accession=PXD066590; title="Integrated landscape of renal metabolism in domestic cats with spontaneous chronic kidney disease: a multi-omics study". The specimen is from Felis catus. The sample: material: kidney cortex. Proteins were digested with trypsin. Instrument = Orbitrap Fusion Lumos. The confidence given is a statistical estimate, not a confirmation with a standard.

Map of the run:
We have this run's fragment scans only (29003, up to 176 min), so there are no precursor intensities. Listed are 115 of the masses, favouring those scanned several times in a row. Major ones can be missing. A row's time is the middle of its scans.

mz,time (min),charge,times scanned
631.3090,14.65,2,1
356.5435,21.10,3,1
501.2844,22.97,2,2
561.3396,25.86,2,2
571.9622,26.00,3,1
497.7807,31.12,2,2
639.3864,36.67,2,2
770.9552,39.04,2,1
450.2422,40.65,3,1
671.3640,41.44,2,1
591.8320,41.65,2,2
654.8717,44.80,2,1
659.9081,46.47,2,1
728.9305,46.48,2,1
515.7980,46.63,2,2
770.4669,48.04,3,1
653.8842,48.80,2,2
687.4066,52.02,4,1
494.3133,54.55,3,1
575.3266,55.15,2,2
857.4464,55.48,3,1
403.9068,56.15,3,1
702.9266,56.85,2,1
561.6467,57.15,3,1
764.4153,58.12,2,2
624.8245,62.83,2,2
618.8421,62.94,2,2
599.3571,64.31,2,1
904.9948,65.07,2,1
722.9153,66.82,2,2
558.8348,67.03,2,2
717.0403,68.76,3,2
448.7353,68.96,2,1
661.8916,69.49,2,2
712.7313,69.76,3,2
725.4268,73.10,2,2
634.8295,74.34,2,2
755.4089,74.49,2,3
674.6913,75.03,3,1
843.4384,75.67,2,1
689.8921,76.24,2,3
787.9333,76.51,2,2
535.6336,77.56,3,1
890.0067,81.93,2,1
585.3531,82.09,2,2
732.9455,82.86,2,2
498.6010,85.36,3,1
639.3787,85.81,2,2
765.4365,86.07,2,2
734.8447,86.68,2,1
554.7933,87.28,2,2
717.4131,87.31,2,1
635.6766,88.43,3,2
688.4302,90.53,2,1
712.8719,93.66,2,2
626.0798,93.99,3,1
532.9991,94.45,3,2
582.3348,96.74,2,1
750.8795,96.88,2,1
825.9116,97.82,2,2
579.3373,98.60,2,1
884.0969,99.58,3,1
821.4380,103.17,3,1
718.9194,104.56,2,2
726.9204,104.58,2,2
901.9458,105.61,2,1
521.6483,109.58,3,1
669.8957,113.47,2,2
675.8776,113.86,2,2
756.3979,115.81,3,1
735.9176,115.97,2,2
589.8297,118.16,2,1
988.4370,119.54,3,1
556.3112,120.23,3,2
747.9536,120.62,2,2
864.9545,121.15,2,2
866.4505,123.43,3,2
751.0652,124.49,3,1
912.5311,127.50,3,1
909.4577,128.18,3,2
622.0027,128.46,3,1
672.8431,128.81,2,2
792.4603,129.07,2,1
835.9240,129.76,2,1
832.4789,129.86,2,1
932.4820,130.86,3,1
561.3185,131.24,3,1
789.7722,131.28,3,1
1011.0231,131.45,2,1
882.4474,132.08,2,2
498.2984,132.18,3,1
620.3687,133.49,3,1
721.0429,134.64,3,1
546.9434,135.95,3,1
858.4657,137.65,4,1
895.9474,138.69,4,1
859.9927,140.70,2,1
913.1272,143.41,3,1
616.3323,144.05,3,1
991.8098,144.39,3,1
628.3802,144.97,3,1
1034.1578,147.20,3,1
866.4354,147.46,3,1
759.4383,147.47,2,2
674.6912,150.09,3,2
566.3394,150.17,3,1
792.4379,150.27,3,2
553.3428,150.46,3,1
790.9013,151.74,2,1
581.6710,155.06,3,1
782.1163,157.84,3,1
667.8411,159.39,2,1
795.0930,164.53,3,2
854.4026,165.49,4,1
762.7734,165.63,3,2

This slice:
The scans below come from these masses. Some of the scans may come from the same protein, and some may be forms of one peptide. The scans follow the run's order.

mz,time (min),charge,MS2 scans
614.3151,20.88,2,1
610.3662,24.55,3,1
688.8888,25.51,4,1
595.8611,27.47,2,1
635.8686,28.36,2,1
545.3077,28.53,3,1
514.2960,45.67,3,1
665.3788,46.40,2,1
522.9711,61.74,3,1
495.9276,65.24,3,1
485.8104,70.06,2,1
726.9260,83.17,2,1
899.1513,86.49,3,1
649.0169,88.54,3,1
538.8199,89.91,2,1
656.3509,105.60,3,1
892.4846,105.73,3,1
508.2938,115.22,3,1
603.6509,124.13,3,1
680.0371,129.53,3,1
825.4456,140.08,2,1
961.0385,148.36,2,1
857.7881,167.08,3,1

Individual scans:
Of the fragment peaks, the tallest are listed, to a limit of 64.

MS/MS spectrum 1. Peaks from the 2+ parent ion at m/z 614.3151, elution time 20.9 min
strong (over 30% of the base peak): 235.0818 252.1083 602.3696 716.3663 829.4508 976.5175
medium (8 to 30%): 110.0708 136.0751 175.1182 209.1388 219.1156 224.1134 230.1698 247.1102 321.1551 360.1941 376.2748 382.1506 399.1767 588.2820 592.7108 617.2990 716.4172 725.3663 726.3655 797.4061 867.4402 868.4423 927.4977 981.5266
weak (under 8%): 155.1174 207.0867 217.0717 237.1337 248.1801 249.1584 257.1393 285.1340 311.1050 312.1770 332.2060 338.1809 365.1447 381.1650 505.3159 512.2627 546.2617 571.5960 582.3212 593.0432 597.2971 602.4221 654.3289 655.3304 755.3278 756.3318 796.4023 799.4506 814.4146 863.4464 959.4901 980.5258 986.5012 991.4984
Candidate sequences:
* NHFIVAQNER (prob. 99%)
Protein: Sulfotransferase (SULT1C4, A0ABI7VZS8)
Fragment annotation: 110.0708 is imm. H, 175.1182 is y1, 224.1134 is a2, 235.0818 is b2-NH3, 252.1083 is b2, 257.1393 is int HF-CO, 285.1340 is int HF, 381.1650 is b3-H2O, 382.1506 is b3-NH3, 399.1767 is b3, 512.2627 is b4, 546.2617 is y4, 617.2990 is y5, 716.3663 is y6, 829.4508 is y7, 959.4901 is y8-NH3, 976.5175 is y8

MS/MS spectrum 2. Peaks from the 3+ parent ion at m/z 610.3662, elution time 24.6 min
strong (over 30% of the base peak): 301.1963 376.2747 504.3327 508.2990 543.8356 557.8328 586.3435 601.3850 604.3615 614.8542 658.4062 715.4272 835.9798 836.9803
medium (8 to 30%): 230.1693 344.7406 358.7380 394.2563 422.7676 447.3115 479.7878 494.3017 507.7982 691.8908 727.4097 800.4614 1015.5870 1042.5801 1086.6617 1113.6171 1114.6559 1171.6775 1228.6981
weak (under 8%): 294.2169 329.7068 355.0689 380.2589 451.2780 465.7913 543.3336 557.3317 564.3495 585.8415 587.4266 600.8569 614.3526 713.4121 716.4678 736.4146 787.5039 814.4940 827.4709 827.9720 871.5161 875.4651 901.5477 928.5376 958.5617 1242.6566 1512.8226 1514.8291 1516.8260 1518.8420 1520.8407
Candidate sequences:
* (tmt)-K(tmt)EAGGGGVGGPGAK(tmt) (prob. 99%)
Protein: Hyaluronan/mRNA-binding protein domain-containing protein (SERBP1, A0ABI7ZC15)
Fragment annotation: 230.1693 is cleaved tag, 294.2169 is b1++, 301.1963 is y4++, 329.7068 is y5++, 358.7380 is b2++, 376.2747 is y1, 394.2563 is b3++, 422.7676 is b4++, 447.3115 is y2, 451.2780 is b5++, 479.7878 is b6++, 504.3327 is y3, 508.2990 is b7++, 557.8328 is b8++, 586.3435 is b9++, 587.4266 is b1, 601.3850 is y4, 604.3615 is prec-H2O+++, 614.8542 is b10++, 658.4062 is y5, 691.8908 is b12++, 715.4272 is y6, 716.4678 is b2, 727.4097 is b13++, 787.5039 is b3, 814.4940 is y7, 871.5161 is y8, 901.5477 is b5, 928.5376 is y9, 958.5617 is b6, 1015.5870 is b7, 1042.5801 is y11, 1086.6617 is a8, 1113.6171 is y12, 1114.6559 is b8, 1171.6775 is b9, 1228.6981 is b10, 1242.6566 is y13

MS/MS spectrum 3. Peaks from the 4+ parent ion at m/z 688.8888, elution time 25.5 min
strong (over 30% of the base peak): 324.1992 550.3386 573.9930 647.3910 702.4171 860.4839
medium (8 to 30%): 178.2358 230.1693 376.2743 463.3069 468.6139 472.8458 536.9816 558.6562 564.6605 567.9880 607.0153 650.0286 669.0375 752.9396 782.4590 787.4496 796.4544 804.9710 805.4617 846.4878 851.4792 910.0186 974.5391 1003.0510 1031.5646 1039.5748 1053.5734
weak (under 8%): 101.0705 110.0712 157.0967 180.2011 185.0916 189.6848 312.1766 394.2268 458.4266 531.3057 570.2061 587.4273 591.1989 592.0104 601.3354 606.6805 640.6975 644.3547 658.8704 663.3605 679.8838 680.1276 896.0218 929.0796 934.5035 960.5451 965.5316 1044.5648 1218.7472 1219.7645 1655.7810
Candidate sequences:
* (tmt)-K(tmt)K(tmt)PC(cam)SDTSQVEGTPSSK(tmt) (prob. 99%)
Protein: Microtubule-associated protein (MAP4, A0ABI8AQJ9)
Fragment annotation: 101.0705 is imm. Q, 157.0967 is int PS-CO, 185.0916 is int PS, 230.1693 is cleaved tag, 324.1992 is y4++, 376.2743 is y1, 394.2268 is y6-H2O++, 463.3069 is y2, 468.6139 is b6+++, 472.8458 is b2++, 531.3057 is b8+++, 550.3386 is y3, 573.9930 is b9+++, 587.4273 is b1, 607.0153 is b10+++, 647.3910 is y4, 650.0286 is b11+++, 669.0375 is b12+++, 702.4171 is b6++, 752.9396 is b7++, 787.4496 is y6-H2O, 796.4544 is b8++, 805.4617 is y6, 851.4792 is b9-H2O++, 860.4839 is b9++, 910.0186 is b10++, 934.5035 is y7, 965.5316 is b11-H2O++, 974.5391 is b11++, 1003.0510 is b12++, 1044.5648 is b13-H2O++, 1053.5734 is b13++

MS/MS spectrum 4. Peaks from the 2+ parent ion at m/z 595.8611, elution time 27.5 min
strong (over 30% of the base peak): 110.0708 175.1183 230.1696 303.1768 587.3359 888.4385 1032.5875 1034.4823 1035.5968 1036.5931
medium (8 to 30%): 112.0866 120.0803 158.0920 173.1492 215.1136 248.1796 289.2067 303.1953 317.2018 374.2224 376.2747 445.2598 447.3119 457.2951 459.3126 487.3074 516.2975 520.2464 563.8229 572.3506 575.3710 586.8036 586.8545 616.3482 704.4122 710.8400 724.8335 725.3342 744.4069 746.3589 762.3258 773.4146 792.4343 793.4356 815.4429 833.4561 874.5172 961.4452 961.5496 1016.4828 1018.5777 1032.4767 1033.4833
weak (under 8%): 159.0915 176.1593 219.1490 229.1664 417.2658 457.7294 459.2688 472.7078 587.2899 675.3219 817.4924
Candidate sequences:
* (tmt)-SGLEQAK(tmt) (prob. 99%)
Protein: Sulfotransferase (SULT1C4, A0ABI7VZS8)
Fragment annotation: 230.1696 is cleaved tag, 289.2067 is a1, 317.2018 is b1, 374.2224 is b2, 376.2747 is y1, 447.3119 is y2, 459.3126 is a3, 487.3074 is b3, 575.3710 is y3, 586.8545 is prec-H2O++, 616.3482 is b4, 704.4122 is y4, 744.4069 is b5, 815.4429 is b6, 817.4924 is y5, 874.5172 is y6
Likely co-fragmented peptide: (tmt)-SQAAWDAGR (2+), giving 175.1183 is y1, 303.1768 is y3, 445.2598 is b2, 516.2975 is b3, 587.3359 is b4, 675.3219 is y6, 746.3589 is y7, 773.4146 is b5, 888.4385 is b6

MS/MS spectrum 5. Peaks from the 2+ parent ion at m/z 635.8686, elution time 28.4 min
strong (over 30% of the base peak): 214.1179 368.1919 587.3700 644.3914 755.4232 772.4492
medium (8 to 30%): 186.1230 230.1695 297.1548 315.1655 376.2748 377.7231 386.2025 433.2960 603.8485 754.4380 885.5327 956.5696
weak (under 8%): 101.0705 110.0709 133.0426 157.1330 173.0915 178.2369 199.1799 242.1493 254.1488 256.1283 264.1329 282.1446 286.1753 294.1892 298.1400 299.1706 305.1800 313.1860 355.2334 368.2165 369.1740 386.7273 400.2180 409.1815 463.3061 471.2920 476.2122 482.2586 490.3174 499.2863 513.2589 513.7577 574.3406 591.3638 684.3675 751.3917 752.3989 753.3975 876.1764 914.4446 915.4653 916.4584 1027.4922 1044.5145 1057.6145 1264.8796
Candidate sequences: not identified

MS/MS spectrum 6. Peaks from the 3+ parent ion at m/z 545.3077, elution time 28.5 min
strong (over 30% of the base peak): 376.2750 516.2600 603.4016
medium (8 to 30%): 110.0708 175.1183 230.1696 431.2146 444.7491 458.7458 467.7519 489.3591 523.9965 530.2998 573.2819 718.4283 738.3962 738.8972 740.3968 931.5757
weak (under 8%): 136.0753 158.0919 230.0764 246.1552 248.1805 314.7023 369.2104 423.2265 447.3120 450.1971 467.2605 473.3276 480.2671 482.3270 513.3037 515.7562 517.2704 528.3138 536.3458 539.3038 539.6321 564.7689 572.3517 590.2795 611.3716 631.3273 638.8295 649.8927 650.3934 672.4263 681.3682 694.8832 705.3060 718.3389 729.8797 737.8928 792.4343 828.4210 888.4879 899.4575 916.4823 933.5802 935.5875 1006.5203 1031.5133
Candidate sequences:
* (tmt)-RLEC(cam)GAN(deam)NIK(tmt) (prob. 99%)
Protein: Uromodulin (UMOD, A0ABI7Z939)
Fragment annotation: 230.0764 is int N(deam)N, 230.1696 is cleaved tag, 314.7023 is b3++, 376.2750 is y1, 423.2265 is b5++, 458.7458 is b6++, 482.3270 is b2-NH3, 489.3591 is y2, 516.2600 is b7++, 539.3038 is prec-H2O+++, 539.6321 is prec-NH3+++, 564.7689 is b8-NH3++, 573.2819 is b8++, 603.4016 is y3, 611.3716 is b3-NH3, 718.4283 is y4, 828.4210 is b5-NH3, 888.4879 is a6, 899.4575 is b6-NH3, 916.4823 is b6, 1006.5203 is y7, 1031.5133 is b7

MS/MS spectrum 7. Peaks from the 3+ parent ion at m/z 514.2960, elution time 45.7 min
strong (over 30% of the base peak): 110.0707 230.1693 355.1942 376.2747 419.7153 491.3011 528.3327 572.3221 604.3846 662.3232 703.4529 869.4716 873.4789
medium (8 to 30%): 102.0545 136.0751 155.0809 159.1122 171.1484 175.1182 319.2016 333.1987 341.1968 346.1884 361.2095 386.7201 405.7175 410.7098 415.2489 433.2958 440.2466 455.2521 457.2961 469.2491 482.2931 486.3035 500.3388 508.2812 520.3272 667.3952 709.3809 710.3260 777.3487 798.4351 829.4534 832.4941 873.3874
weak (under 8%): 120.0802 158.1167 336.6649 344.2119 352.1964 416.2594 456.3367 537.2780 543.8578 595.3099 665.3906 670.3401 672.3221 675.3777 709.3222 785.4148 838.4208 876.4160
Candidate sequences:
* (tmt)-NLDHEVLDK(tmt) (prob. 99%)
Protein: Sulfotransferase (SULT1C4, A0ABI7VZS8)
Fragment annotation: 102.0545 is imm. E, 110.0707 is imm. H, 230.1693 is cleaved tag, 344.2119 is b1, 346.1884 is b4-H2O++, 355.1942 is b4++, 376.2747 is y1, 410.7098 is b5-H2O++, 419.7153 is b5++, 457.2961 is b2, 469.2491 is b6++, 491.3011 is y2, 572.3221 is b3, 604.3846 is y3, 703.4529 is y4, 709.3809 is b4, 832.4941 is y5, 838.4208 is b5

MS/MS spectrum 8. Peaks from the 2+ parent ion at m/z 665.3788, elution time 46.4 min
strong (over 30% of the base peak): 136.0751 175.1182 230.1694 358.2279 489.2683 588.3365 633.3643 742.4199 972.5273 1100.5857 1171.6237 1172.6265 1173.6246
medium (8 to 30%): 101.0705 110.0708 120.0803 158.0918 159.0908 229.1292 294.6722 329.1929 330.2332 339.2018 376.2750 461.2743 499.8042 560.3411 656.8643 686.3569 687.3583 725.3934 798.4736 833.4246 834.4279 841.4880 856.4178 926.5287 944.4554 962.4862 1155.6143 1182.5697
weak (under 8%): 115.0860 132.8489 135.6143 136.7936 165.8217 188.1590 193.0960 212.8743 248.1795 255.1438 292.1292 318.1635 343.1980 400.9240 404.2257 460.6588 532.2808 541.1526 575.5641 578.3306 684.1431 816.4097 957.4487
Candidate sequences:
* (tmt)-QMVPLQASAR (prob. 99%)
Protein: Major facilitator superfamily (MFS) profile domain-containing protein (SLC22A6, A0ABI7Z012)
Fragment annotation: 101.0705 is imm. Q, 158.0918 is y1-NH3, 175.1182 is y1, 229.1292 is y2-NH3, 230.1694 is cleaved tag, 330.2332 is a1, 339.2018 is int PLQ, 358.2279 is b1, 404.2257 is y4, 461.2743 is a2, 489.2683 is b2, 532.2808 is y5, 560.3411 is a3, 588.3365 is b3, 656.8643 is prec-NH3++, 725.3934 is y7-NH3, 742.4199 is y7, 798.4736 is b5, 841.4880 is y8, 926.5287 is b6, 972.5273 is y9

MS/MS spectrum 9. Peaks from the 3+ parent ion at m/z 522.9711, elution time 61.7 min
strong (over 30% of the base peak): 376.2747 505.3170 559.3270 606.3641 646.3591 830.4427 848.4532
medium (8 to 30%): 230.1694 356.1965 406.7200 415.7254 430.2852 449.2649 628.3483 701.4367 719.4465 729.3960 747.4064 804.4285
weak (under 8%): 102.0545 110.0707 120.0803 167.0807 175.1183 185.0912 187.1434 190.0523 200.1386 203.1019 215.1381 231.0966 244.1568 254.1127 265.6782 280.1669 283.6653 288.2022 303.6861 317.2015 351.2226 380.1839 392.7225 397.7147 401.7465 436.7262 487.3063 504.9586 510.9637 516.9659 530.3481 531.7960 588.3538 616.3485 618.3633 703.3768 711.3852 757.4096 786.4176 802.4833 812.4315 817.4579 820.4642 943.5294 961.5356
Candidate sequences:
* (tmt)-SLESTTLTEK(tmt) (prob. 99%)
Protein: Cysteine and glycine-rich protein 2 (CSRP2, A0ABI7WVF4)
Fragment annotation: 102.0545 is imm. E, 185.0912 is int TT-H2O, 187.1434 is int TL-CO, 203.1019 is int TT, 215.1381 is int TL, 230.1694 is cleaved tag, 231.0966 is int TE, 244.1568 is y2-H2O++, 303.6861 is y3++, 317.2015 is b1, 351.2226 is y4-H2O++, 376.2747 is y1, 401.7465 is y5-H2O++, 430.2852 is b2, 487.3063 is y2-H2O, 505.3170 is y2, 516.9659 is prec-H2O+++, 559.3270 is b3, 588.3538 is y3-H2O, 606.3641 is y3, 618.3633 is a4, 628.3483 is b4-H2O, 646.3591 is b4, 701.4367 is y4-H2O, 719.4465 is y4, 729.3960 is b5-H2O, 747.4064 is b5, 802.4833 is y5-H2O, 820.4642 is a6, 830.4427 is b6-H2O, 848.4532 is b6, 943.5294 is b7-H2O, 961.5356 is b7

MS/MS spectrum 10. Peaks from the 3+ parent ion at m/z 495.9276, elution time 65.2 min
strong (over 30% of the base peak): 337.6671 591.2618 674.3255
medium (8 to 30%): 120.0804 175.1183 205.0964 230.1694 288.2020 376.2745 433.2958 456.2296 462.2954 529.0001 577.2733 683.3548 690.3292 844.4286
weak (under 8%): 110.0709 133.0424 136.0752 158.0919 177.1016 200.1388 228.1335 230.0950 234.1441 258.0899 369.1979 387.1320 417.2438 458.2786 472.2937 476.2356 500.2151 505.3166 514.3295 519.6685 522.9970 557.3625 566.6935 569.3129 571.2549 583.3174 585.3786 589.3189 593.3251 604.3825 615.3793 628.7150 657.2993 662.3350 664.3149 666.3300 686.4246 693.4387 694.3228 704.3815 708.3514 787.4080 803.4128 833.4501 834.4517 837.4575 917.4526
Candidate sequences:
* (tmt)-MDDVINISGHR (prob. 99%)
Protein: Acetyl-coenzyme A synthetase (ACSS1, A0ABI7VY41)
Fragment annotation: 110.0709 is imm. H, 158.0919 is y1-NH3, 175.1183 is y1, 230.1694 is cleaved tag, 369.1979 is y3, 456.2296 is y4, 476.2356 is b2, 569.3129 is y5, 591.2618 is b3, 662.3350 is a4, 666.3300 is y6-NH3, 683.3548 is y6, 690.3292 is b4, 803.4128 is b5, 917.4526 is b6

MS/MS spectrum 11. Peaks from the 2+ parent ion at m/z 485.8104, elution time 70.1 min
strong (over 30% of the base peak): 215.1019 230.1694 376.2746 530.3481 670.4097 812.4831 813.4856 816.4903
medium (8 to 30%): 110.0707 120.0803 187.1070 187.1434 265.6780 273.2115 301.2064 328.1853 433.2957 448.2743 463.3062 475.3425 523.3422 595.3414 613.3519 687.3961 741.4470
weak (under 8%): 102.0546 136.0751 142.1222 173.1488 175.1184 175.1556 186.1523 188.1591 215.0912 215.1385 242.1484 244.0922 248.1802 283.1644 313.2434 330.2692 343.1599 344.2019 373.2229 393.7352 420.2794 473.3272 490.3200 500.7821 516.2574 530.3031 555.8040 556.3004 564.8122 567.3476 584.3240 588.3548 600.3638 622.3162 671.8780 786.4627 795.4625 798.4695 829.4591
Candidate sequences:
* DVLIPGK(tmt) (prob. 95%)
Protein: Endoplasmic reticulum protein 44 (ERP44, A0ABI7X669)
Fragment annotation: 187.1070 is a2, 215.1019 is b2, 230.1694 is cleaved tag, 328.1853 is b3, 376.2746 is y1, 433.2957 is y2, 530.3481 is y3, 567.3476 is a6, 595.3414 is b6

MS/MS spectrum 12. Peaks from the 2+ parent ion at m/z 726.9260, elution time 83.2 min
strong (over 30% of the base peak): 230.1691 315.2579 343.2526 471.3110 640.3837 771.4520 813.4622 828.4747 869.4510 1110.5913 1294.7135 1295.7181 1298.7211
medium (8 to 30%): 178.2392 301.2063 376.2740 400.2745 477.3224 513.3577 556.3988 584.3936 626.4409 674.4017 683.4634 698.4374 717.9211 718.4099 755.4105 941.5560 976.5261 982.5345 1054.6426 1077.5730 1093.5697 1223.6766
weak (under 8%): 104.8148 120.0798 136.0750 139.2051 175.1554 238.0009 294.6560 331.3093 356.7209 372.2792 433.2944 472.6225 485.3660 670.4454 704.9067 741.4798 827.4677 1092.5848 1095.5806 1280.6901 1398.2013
Candidate sequences:
* (tmt)-IQLNDYTK(tmt) (prob. 99%)
Protein: Dipeptidyl peptidase 4 (DPP4, Q9N2I7)
Fragment annotation: 136.0750 is imm. Y, 230.1691 is cleaved tag, 315.2579 is a1, 343.2526 is b1, 376.2740 is y1, 471.3110 is b2, 477.3224 is y2, 556.3988 is a3, 584.3936 is b3, 640.3837 is y3, 670.4454 is a4, 698.4374 is b4, 717.9211 is prec-H2O++, 718.4099 is prec-NH3++, 755.4105 is y4, 813.4622 is b5, 869.4510 is y5, 976.5261 is b6, 982.5345 is y6, 1077.5730 is b7, 1092.5848 is y7-H2O, 1093.5697 is y7-NH3, 1110.5913 is y7

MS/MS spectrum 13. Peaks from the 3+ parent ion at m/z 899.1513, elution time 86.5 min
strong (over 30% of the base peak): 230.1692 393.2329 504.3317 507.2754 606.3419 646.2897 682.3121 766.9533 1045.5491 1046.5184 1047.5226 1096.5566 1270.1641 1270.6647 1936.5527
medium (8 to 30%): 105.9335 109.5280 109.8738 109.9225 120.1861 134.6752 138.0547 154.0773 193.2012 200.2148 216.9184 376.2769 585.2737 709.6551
Candidate sequences:
* (tmt)-YNVPTDEDSVLEK(tmt)QDQK(tmt) (prob. 90%)
Protein: Microtubule-associated protein (MAP4, A0ABI8AQJ9)
Fragment annotation: 230.1692 is cleaved tag, 376.2769 is y1, 393.2329 is b1, 504.3317 is y2, 507.2754 is b2, 606.3419 is b3, 766.9533 is y9++, 1045.5491 is y14++, 1096.5566 is b15++

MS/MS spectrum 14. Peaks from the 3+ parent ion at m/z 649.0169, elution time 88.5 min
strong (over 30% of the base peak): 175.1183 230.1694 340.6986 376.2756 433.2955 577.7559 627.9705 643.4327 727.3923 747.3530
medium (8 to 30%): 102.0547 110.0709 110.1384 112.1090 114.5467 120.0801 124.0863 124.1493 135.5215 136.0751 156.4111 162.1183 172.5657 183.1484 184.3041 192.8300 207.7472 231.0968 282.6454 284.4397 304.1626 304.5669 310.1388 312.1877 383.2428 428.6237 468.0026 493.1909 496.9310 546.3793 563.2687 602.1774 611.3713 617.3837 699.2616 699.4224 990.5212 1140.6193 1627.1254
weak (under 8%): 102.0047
Candidate sequences:
* (tmt)-DM(ox)APSPETEVPLGK(tmt) (prob. 90%)
Protein: Microtubule-associated protein (MAP4, A0ABI8AQJ9)
Fragment annotation: 102.0547 is imm. E, 230.1694 is cleaved tag, 376.2756 is y1, 433.2955 is y2, 546.3793 is y3, 563.2687 is b3, 643.4327 is y4, 747.3530 is b5

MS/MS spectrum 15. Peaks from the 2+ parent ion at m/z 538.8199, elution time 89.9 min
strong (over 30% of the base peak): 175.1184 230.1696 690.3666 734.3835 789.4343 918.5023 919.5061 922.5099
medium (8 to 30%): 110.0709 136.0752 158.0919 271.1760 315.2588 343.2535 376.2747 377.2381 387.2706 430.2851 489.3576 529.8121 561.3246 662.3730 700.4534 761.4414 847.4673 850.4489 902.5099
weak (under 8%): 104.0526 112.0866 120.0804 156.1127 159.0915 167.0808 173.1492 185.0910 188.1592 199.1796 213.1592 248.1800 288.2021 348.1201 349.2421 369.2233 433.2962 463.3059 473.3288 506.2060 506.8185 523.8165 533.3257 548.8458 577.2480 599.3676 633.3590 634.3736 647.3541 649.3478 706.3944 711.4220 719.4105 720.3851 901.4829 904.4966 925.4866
Candidate sequences:
* (tmt)-LSMEVLR (prob. 99%)
Protein: Major facilitator superfamily (MFS) profile domain-containing protein (SLC22A6, A0ABI7Z012)
Fragment annotation: 104.0526 is imm. M, 112.0866 is imm. R-NH3, 158.0919 is y1-NH3, 175.1184 is y1, 213.1592 is int VL, 230.1696 is cleaved tag, 271.1760 is y2-NH3, 288.2021 is y2, 315.2588 is a1, 343.2535 is b1, 348.1201 is int SME, 387.2706 is y3, 430.2851 is b2, 529.8121 is prec-H2O++, 533.3257 is a3, 561.3246 is b3, 647.3541 is y5, 662.3730 is a4, 690.3666 is b4, 734.3835 is y6, 761.4414 is a5, 789.4343 is b5

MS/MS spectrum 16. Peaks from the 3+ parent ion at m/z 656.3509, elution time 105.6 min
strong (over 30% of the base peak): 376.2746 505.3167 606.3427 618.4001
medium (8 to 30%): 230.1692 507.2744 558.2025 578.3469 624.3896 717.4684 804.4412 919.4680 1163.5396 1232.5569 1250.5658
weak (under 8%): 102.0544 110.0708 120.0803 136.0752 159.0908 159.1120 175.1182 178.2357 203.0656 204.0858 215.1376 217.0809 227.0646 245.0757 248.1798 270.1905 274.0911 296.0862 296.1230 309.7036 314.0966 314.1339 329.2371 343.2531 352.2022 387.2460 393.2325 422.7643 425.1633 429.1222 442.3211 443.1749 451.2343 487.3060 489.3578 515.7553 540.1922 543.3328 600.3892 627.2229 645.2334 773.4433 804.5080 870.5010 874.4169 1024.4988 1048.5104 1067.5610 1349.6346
Compared with scan 13, the neutral mass is about 728.40 Da lighter. Shared peaks include scan 13's b1, b2, b3 and y1.
Candidate sequences:
* (tmt)-YNVPTDEDSVLEK(tmt) (prob. 99%)
Protein: Microtubule-associated protein (MAP4, A0ABI8AQJ9)
Fragment annotation: 102.0544 is imm. E, 136.0752 is imm. Y, 203.0656 is int DS, 217.0809 is int TD, 227.0646 is int DE-H2O, 230.1692 is cleaved tag, 245.0757 is int DE, 296.1230 is int PTD-H2O, 309.7036 is y3++, 314.1339 is int PTD, 376.2746 is y1, 393.2325 is b1, 443.1749 is int PTDE, 487.3060 is y2-H2O, 505.3167 is y2, 507.2744 is b2, 558.2025 is int PTDED, 578.3469 is a3, 600.3892 is y3-H2O, 606.3427 is b3, 618.4001 is y3, 645.2334 is int PTDEDS, 717.4684 is y4, 804.4412 is b5, 919.4680 is b6, 1048.5104 is b7, 1163.5396 is b8, 1232.5569 is b9-H2O, 1250.5658 is b9, 1349.6346 is b10

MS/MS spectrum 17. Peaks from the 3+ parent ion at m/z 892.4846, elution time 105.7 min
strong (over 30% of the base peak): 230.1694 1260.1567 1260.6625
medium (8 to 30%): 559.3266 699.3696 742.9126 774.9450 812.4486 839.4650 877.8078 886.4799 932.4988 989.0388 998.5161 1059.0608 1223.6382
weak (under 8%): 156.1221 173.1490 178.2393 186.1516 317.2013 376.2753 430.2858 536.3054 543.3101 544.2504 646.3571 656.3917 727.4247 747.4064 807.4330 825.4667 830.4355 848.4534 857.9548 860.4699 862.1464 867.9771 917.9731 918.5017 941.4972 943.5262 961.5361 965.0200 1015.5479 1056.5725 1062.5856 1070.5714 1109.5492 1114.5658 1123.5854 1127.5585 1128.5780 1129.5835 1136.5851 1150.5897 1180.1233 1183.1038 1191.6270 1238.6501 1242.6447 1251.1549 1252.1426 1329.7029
Against scan 9, this peptide measures about 1108.54 Da heavier. Recurring here: scan 9's b1, b2, b3, b4, b5, b6, b7 and y1. Moved by the same mass, divided by the ion's charge: scan 9's y3++ to 857.9548 (y10++ here).
Candidate sequences:
* (tmt)-SLESTTLTEK(tmt)EGEIYC(cam)K(tmt) (prob. 99%)
Protein: Cysteine and glycine-rich protein 2 (CSRP2, A0ABI7WVF4)
Fragment annotation: 230.1694 is cleaved tag, 317.2013 is b1, 376.2753 is y1, 430.2858 is b2, 536.3054 is y2, 559.3266 is b3, 646.3571 is b4, 699.3696 is y3, 742.9126 is y8++, 747.4064 is b5, 774.9450 is b10++, 807.4330 is y9++, 812.4486 is y4, 830.4355 is b6-H2O, 839.4650 is b11++, 848.4534 is b6, 857.9548 is y10++, 867.9771 is b12++, 886.4799 is prec-H2O+++, 932.4988 is b13++, 941.4972 is y5, 943.5262 is b7-H2O, 961.5361 is b7, 965.0200 is y12++, 989.0388 is b14++, 998.5161 is y6, 1015.5479 is y13++, 1059.0608 is y14++, 1062.5856 is b8, 1070.5714 is b15++, 1109.5492 is y7-H2O, 1123.5854 is y15++, 1127.5585 is y7, 1150.5897 is b16++, 1180.1233 is y16++, 1191.6270 is b9

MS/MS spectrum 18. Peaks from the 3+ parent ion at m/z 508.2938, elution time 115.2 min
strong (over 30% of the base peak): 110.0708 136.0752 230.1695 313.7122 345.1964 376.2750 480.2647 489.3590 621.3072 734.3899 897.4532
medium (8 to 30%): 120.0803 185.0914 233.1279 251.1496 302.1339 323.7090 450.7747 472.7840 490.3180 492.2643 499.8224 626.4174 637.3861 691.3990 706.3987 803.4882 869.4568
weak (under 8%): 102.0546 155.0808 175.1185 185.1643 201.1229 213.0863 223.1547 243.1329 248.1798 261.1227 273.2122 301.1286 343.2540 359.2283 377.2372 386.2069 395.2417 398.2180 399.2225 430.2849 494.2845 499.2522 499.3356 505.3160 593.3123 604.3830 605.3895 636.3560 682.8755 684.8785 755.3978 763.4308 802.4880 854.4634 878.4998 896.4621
Candidate sequences:
* (tmt)-FDELYHLK(tmt) (prob. 99%)
Protein: DLG associated protein 4 (DLGAP4, A0ABI8AEY5)
Fragment annotation: 102.0546 is imm. E, 110.0708 is imm. H, 120.0803 is imm. F, 136.0752 is imm. Y, 223.1547 is int HL-CO, 230.1695 is cleaved tag, 243.1329 is int EL, 251.1496 is int HL, 301.1286 is int YH, 313.7122 is y3++, 376.2750 is y1, 377.2372 is b1, 395.2417 is y4++, 489.3590 is y2, 492.2643 is b2, 593.3123 is a3, 621.3072 is b3, 626.4174 is y3, 706.3987 is a4, 734.3899 is b4, 869.4568 is a5, 897.4532 is b5

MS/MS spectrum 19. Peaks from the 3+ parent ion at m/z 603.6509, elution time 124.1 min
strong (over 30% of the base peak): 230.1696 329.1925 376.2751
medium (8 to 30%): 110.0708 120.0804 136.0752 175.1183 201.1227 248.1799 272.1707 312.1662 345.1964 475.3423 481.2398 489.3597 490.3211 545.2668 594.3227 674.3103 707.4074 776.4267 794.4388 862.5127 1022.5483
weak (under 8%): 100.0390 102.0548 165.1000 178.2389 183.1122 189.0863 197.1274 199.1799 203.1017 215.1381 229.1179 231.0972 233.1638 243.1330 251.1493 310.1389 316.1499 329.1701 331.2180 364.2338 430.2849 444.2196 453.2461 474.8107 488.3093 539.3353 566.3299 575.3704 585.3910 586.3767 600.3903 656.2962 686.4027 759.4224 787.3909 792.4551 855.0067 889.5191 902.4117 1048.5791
Candidate sequences:
* TELHILSLDLETDPGR (prob. 99%)
Protein: Ig-like domain-containing protein (A0ABI8AEV8)
Fragment annotation: 102.0548 is imm. E, 110.0708 is imm. H, 165.1000 is y3++, 175.1183 is y1, 183.1122 is int LS-H2O, 201.1227 is int LS, 203.1017 is a2, 215.1381 is int EL-CO, 229.1179 is int LD, 231.0972 is b2, 243.1330 is int EL, 251.1493 is int LH, 312.1662 is y3-NH3, 316.1499 is int SLD, 329.1925 is y3, 364.2338 is int LHI, 444.2196 is y4, 453.2461 is a4, 481.2398 is b4, 545.2668 is y5, 566.3299 is a5, 594.3227 is b5, 656.2962 is y6-H2O, 674.3103 is y6, 707.4074 is b6, 776.4267 is b7-H2O, 787.3909 is y7, 794.4388 is b7, 889.5191 is b8-H2O, 902.4117 is y8, 1022.5483 is b9

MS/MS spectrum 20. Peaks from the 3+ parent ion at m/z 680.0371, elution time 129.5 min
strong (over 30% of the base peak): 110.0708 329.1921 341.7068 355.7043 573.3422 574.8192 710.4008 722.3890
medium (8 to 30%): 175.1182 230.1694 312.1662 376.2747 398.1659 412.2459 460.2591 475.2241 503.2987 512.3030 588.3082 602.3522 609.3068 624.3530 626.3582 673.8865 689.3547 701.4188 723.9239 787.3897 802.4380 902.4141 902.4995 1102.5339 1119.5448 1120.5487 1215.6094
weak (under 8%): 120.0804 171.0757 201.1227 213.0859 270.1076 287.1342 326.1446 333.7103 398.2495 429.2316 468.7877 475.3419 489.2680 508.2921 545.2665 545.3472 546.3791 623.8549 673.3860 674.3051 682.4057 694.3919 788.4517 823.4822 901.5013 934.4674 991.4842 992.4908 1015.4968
Relative to scan 19, the neutral mass is about 229.16 Da heavier. Recurring here: that scan's y1, y3, y5, y6, y7 and y8. Moved by the same mass: scan 19's b2 to 460.2591, b4 to 710.4008, b5 to 823.4822.
Candidate sequences:
* (tmt)-TELHILSLDLETDPGR (prob. 99%)
Protein: Ig-like domain-containing protein (A0ABI8AEV8)
Fragment annotation: 110.0708 is imm. H, 175.1182 is y1, 201.1227 is int LS, 213.0859 is int DP, 230.1694 is cleaved tag, 270.1076 is int DPG, 312.1662 is y3-NH3, 329.1921 is y3, 355.7043 is b4++, 412.2459 is b5++, 429.2316 is int LSLD, 460.2591 is b2, 468.7877 is b6++, 503.2987 is b7-H2O++, 512.3030 is b7++, 545.2665 is y5, 545.3472 is a3, 573.3422 is b3, 626.3582 is b9++, 674.3051 is y6, 682.4057 is a4, 710.4008 is b4, 787.3897 is y7, 823.4822 is b5, 902.4141 is y8, 1015.4968 is y9, 1102.5339 is y10, 1215.6094 is y11

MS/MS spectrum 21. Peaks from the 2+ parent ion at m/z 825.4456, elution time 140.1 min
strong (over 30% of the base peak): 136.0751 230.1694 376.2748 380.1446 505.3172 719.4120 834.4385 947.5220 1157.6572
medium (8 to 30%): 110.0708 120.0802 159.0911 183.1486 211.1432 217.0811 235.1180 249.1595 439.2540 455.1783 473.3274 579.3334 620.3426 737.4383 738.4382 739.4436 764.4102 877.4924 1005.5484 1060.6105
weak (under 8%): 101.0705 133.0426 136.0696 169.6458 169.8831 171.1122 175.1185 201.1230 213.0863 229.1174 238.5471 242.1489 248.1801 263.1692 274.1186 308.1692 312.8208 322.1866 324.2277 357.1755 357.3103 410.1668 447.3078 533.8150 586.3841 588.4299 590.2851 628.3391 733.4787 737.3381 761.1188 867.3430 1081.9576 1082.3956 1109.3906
Candidate sequences:
* TDYIPLLDVDEK(tmt) (prob. 99%)
Protein: Microtubule-associated protein (MAP4, A0ABI8AQJ9)
Fragment annotation: 136.0751 is imm. Y, 183.1486 is int IP-CO, 201.1230 is int LD-CO, 211.1432 is int IP, 217.0811 is b2, 229.1174 is int LD, 230.1694 is cleaved tag, 324.2277 is int IPL, 376.2748 is y1, 380.1446 is b3, 439.2540 is int PLLD, 505.3172 is y2, 579.3334 is y8++, 590.2851 is b5, 620.3426 is y3, 719.4120 is y4, 834.4385 is y5, 947.5220 is y6, 1060.6105 is y7, 1157.6572 is y8

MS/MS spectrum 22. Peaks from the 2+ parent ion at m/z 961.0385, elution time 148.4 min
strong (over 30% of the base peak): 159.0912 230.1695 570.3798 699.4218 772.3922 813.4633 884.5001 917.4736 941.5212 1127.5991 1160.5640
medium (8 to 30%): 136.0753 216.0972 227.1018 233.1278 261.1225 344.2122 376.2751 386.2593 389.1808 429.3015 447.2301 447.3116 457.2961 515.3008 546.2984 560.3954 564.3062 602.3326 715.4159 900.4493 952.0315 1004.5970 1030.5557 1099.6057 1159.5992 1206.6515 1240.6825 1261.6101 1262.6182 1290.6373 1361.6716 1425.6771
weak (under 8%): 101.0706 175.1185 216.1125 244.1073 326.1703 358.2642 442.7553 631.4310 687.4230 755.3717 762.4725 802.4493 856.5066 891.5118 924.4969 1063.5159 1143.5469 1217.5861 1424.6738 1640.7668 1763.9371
Candidate sequences:
* (tmt)-GVESLSDIEMALAK(tmt) (prob. 99%)
Protein: Microtubule-associated protein (MAP4, A0ABI8AQJ9)
Fragment annotation: 230.1695 is cleaved tag, 358.2642 is a2, 376.2751 is y1, 386.2593 is b2, 429.3015 is y2-H2O, 447.3116 is y2, 515.3008 is b3, 560.3954 is y3, 602.3326 is b4, 631.4310 is y4, 687.4230 is a5, 715.4159 is b5, 762.4725 is y5, 802.4493 is b6, 891.5118 is y6, 917.4736 is b7, 952.0315 is prec-H2O++, 1004.5970 is y7, 1030.5557 is b8, 1159.5992 is b9, 1206.6515 is y9, 1290.6373 is b10, 1361.6716 is b11
Likely co-fragmented peptide: (tmt)-NLLENAGWISQYTPYQPEVSQGR (3+), giving 175.1185 is y1, 447.2301 is y4, 457.2961 is b2, 546.2984 is y5, 570.3798 is b3, 699.4218 is b4, 772.3922 is y7, 813.4633 is b5, 884.5001 is b6, 900.4493 is y8, 941.5212 is b7, 1063.5159 is y9, 1127.5991 is b8, 1160.5640 is y10, 1240.6825 is b9, 1261.6101 is y11, 1424.6738 is y12

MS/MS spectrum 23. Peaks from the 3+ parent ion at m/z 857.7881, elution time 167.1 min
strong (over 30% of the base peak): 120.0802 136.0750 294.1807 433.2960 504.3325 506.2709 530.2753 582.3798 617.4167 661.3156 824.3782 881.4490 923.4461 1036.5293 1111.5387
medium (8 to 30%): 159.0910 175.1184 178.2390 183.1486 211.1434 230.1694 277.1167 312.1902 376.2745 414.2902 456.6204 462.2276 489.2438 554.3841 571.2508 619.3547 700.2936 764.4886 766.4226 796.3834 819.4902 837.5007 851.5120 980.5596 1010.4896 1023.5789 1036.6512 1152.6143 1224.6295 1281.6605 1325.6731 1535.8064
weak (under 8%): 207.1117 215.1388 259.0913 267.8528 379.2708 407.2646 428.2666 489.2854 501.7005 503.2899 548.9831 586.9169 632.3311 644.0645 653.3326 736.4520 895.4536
Candidate sequences:
* (tmt)-ALPAPGTWEEYFESFLAGK(tmt) (prob. 99%)
Protein: Sulfotransferase (SULT1C4, A0ABI7VZS8)
Fragment annotation: 120.0802 is imm. F, 136.0750 is imm. Y, 159.0910 is imm. W, 230.1694 is cleaved tag, 376.2745 is y1, 414.2902 is b2, 433.2960 is y2, 504.3325 is y3, 554.3841 is a4, 571.2508 is int PGTWE, 582.3798 is b4, 617.4167 is y4, 700.2936 is int PGTWEE, 736.4520 is b6, 764.4886 is y5, 819.4902 is b7-H2O, 837.5007 is b7, 851.5120 is y6, 980.5596 is y7, 1023.5789 is b8, 1152.6143 is b9, 1281.6605 is b10

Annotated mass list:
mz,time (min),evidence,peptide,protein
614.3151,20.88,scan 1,NHFIVAQNER,SULT1C4
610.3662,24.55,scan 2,(tmt)-K(tmt)EAGGGGVGGPGAK(tmt),SERBP1
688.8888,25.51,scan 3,(tmt)-K(tmt)K(tmt)PC(cam)SDTSQVEGTPSSK(tmt),MAP4
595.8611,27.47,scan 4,(tmt)-SGLEQAK(tmt),SULT1C4
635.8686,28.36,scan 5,no label,-
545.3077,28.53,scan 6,(tmt)-RLEC(cam)GAN(deam)NIK(tmt),UMOD
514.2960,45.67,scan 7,(tmt)-NLDHEVLDK(tmt),SULT1C4
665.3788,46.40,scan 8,(tmt)-QMVPLQASAR,SLC22A6
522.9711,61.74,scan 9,(tmt)-SLESTTLTEK(tmt),CSRP2
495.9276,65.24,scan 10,(tmt)-MDDVINISGHR,ACSS1
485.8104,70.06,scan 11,DVLIPGK(tmt),ERP44
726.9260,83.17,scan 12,(tmt)-IQLNDYTK(tmt),DPP4
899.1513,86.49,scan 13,(tmt)-YNVPTDEDSVLEK(tmt)QDQK(tmt),MAP4
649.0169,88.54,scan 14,(tmt)-DM(ox)APSPETEVPLGK(tmt),MAP4
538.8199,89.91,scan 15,(tmt)-LSMEVLR,SLC22A6
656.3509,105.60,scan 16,(tmt)-YNVPTDEDSVLEK(tmt),MAP4
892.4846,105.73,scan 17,(tmt)-SLESTTLTEK(tmt)EGEIYC(cam)K(tmt),CSRP2
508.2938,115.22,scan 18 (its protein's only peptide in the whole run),(tmt)-FDELYHLK(tmt),DLGAP4 (rests on one peptide)
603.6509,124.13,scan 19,TELHILSLDLETDPGR,Ig-like domain-containing protein (A0ABI8AEV8)
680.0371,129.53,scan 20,(tmt)-TELHILSLDLETDPGR,Ig-like domain-containing protein (A0ABI8AEV8)
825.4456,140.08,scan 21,TDYIPLLDVDEK(tmt),MAP4
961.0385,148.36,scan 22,(tmt)-GVESLSDIEMALAK(tmt),MAP4
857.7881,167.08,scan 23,(tmt)-ALPAPGTWEEYFESFLAGK(tmt),SULT1C4

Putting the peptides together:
- Scans 1, 4, 7 and 23: 4 peptides of Sulfotransferase (SULT1C4, A0ABI7VZS8). These scans cover residues 98-104, 155-173, 221-229 and 273-282 of its 303 residues.
- Scans 3, 13, 14, 16, 21 and 22: 6 peptides of Microtubule-associated protein (MAP4, A0ABI8AQJ9). These scans cover residues 45-56, 64-80, 386-399, 468-481 and 618-634 of its 2258 residues.
- Scans 8 and 15: 2 peptides of Major facilitator superfamily (MFS) profile domain-containing protein (SLC22A6, A0ABI7Z012). These scans cover residues 303-309 and 542-551 of its 555 residues.
- Scans 9 and 17: 2 peptides of Cysteine and glycine-rich protein 2 (CSRP2, A0ABI7WVF4). These scans cover residues 164-180 of its 205 residues.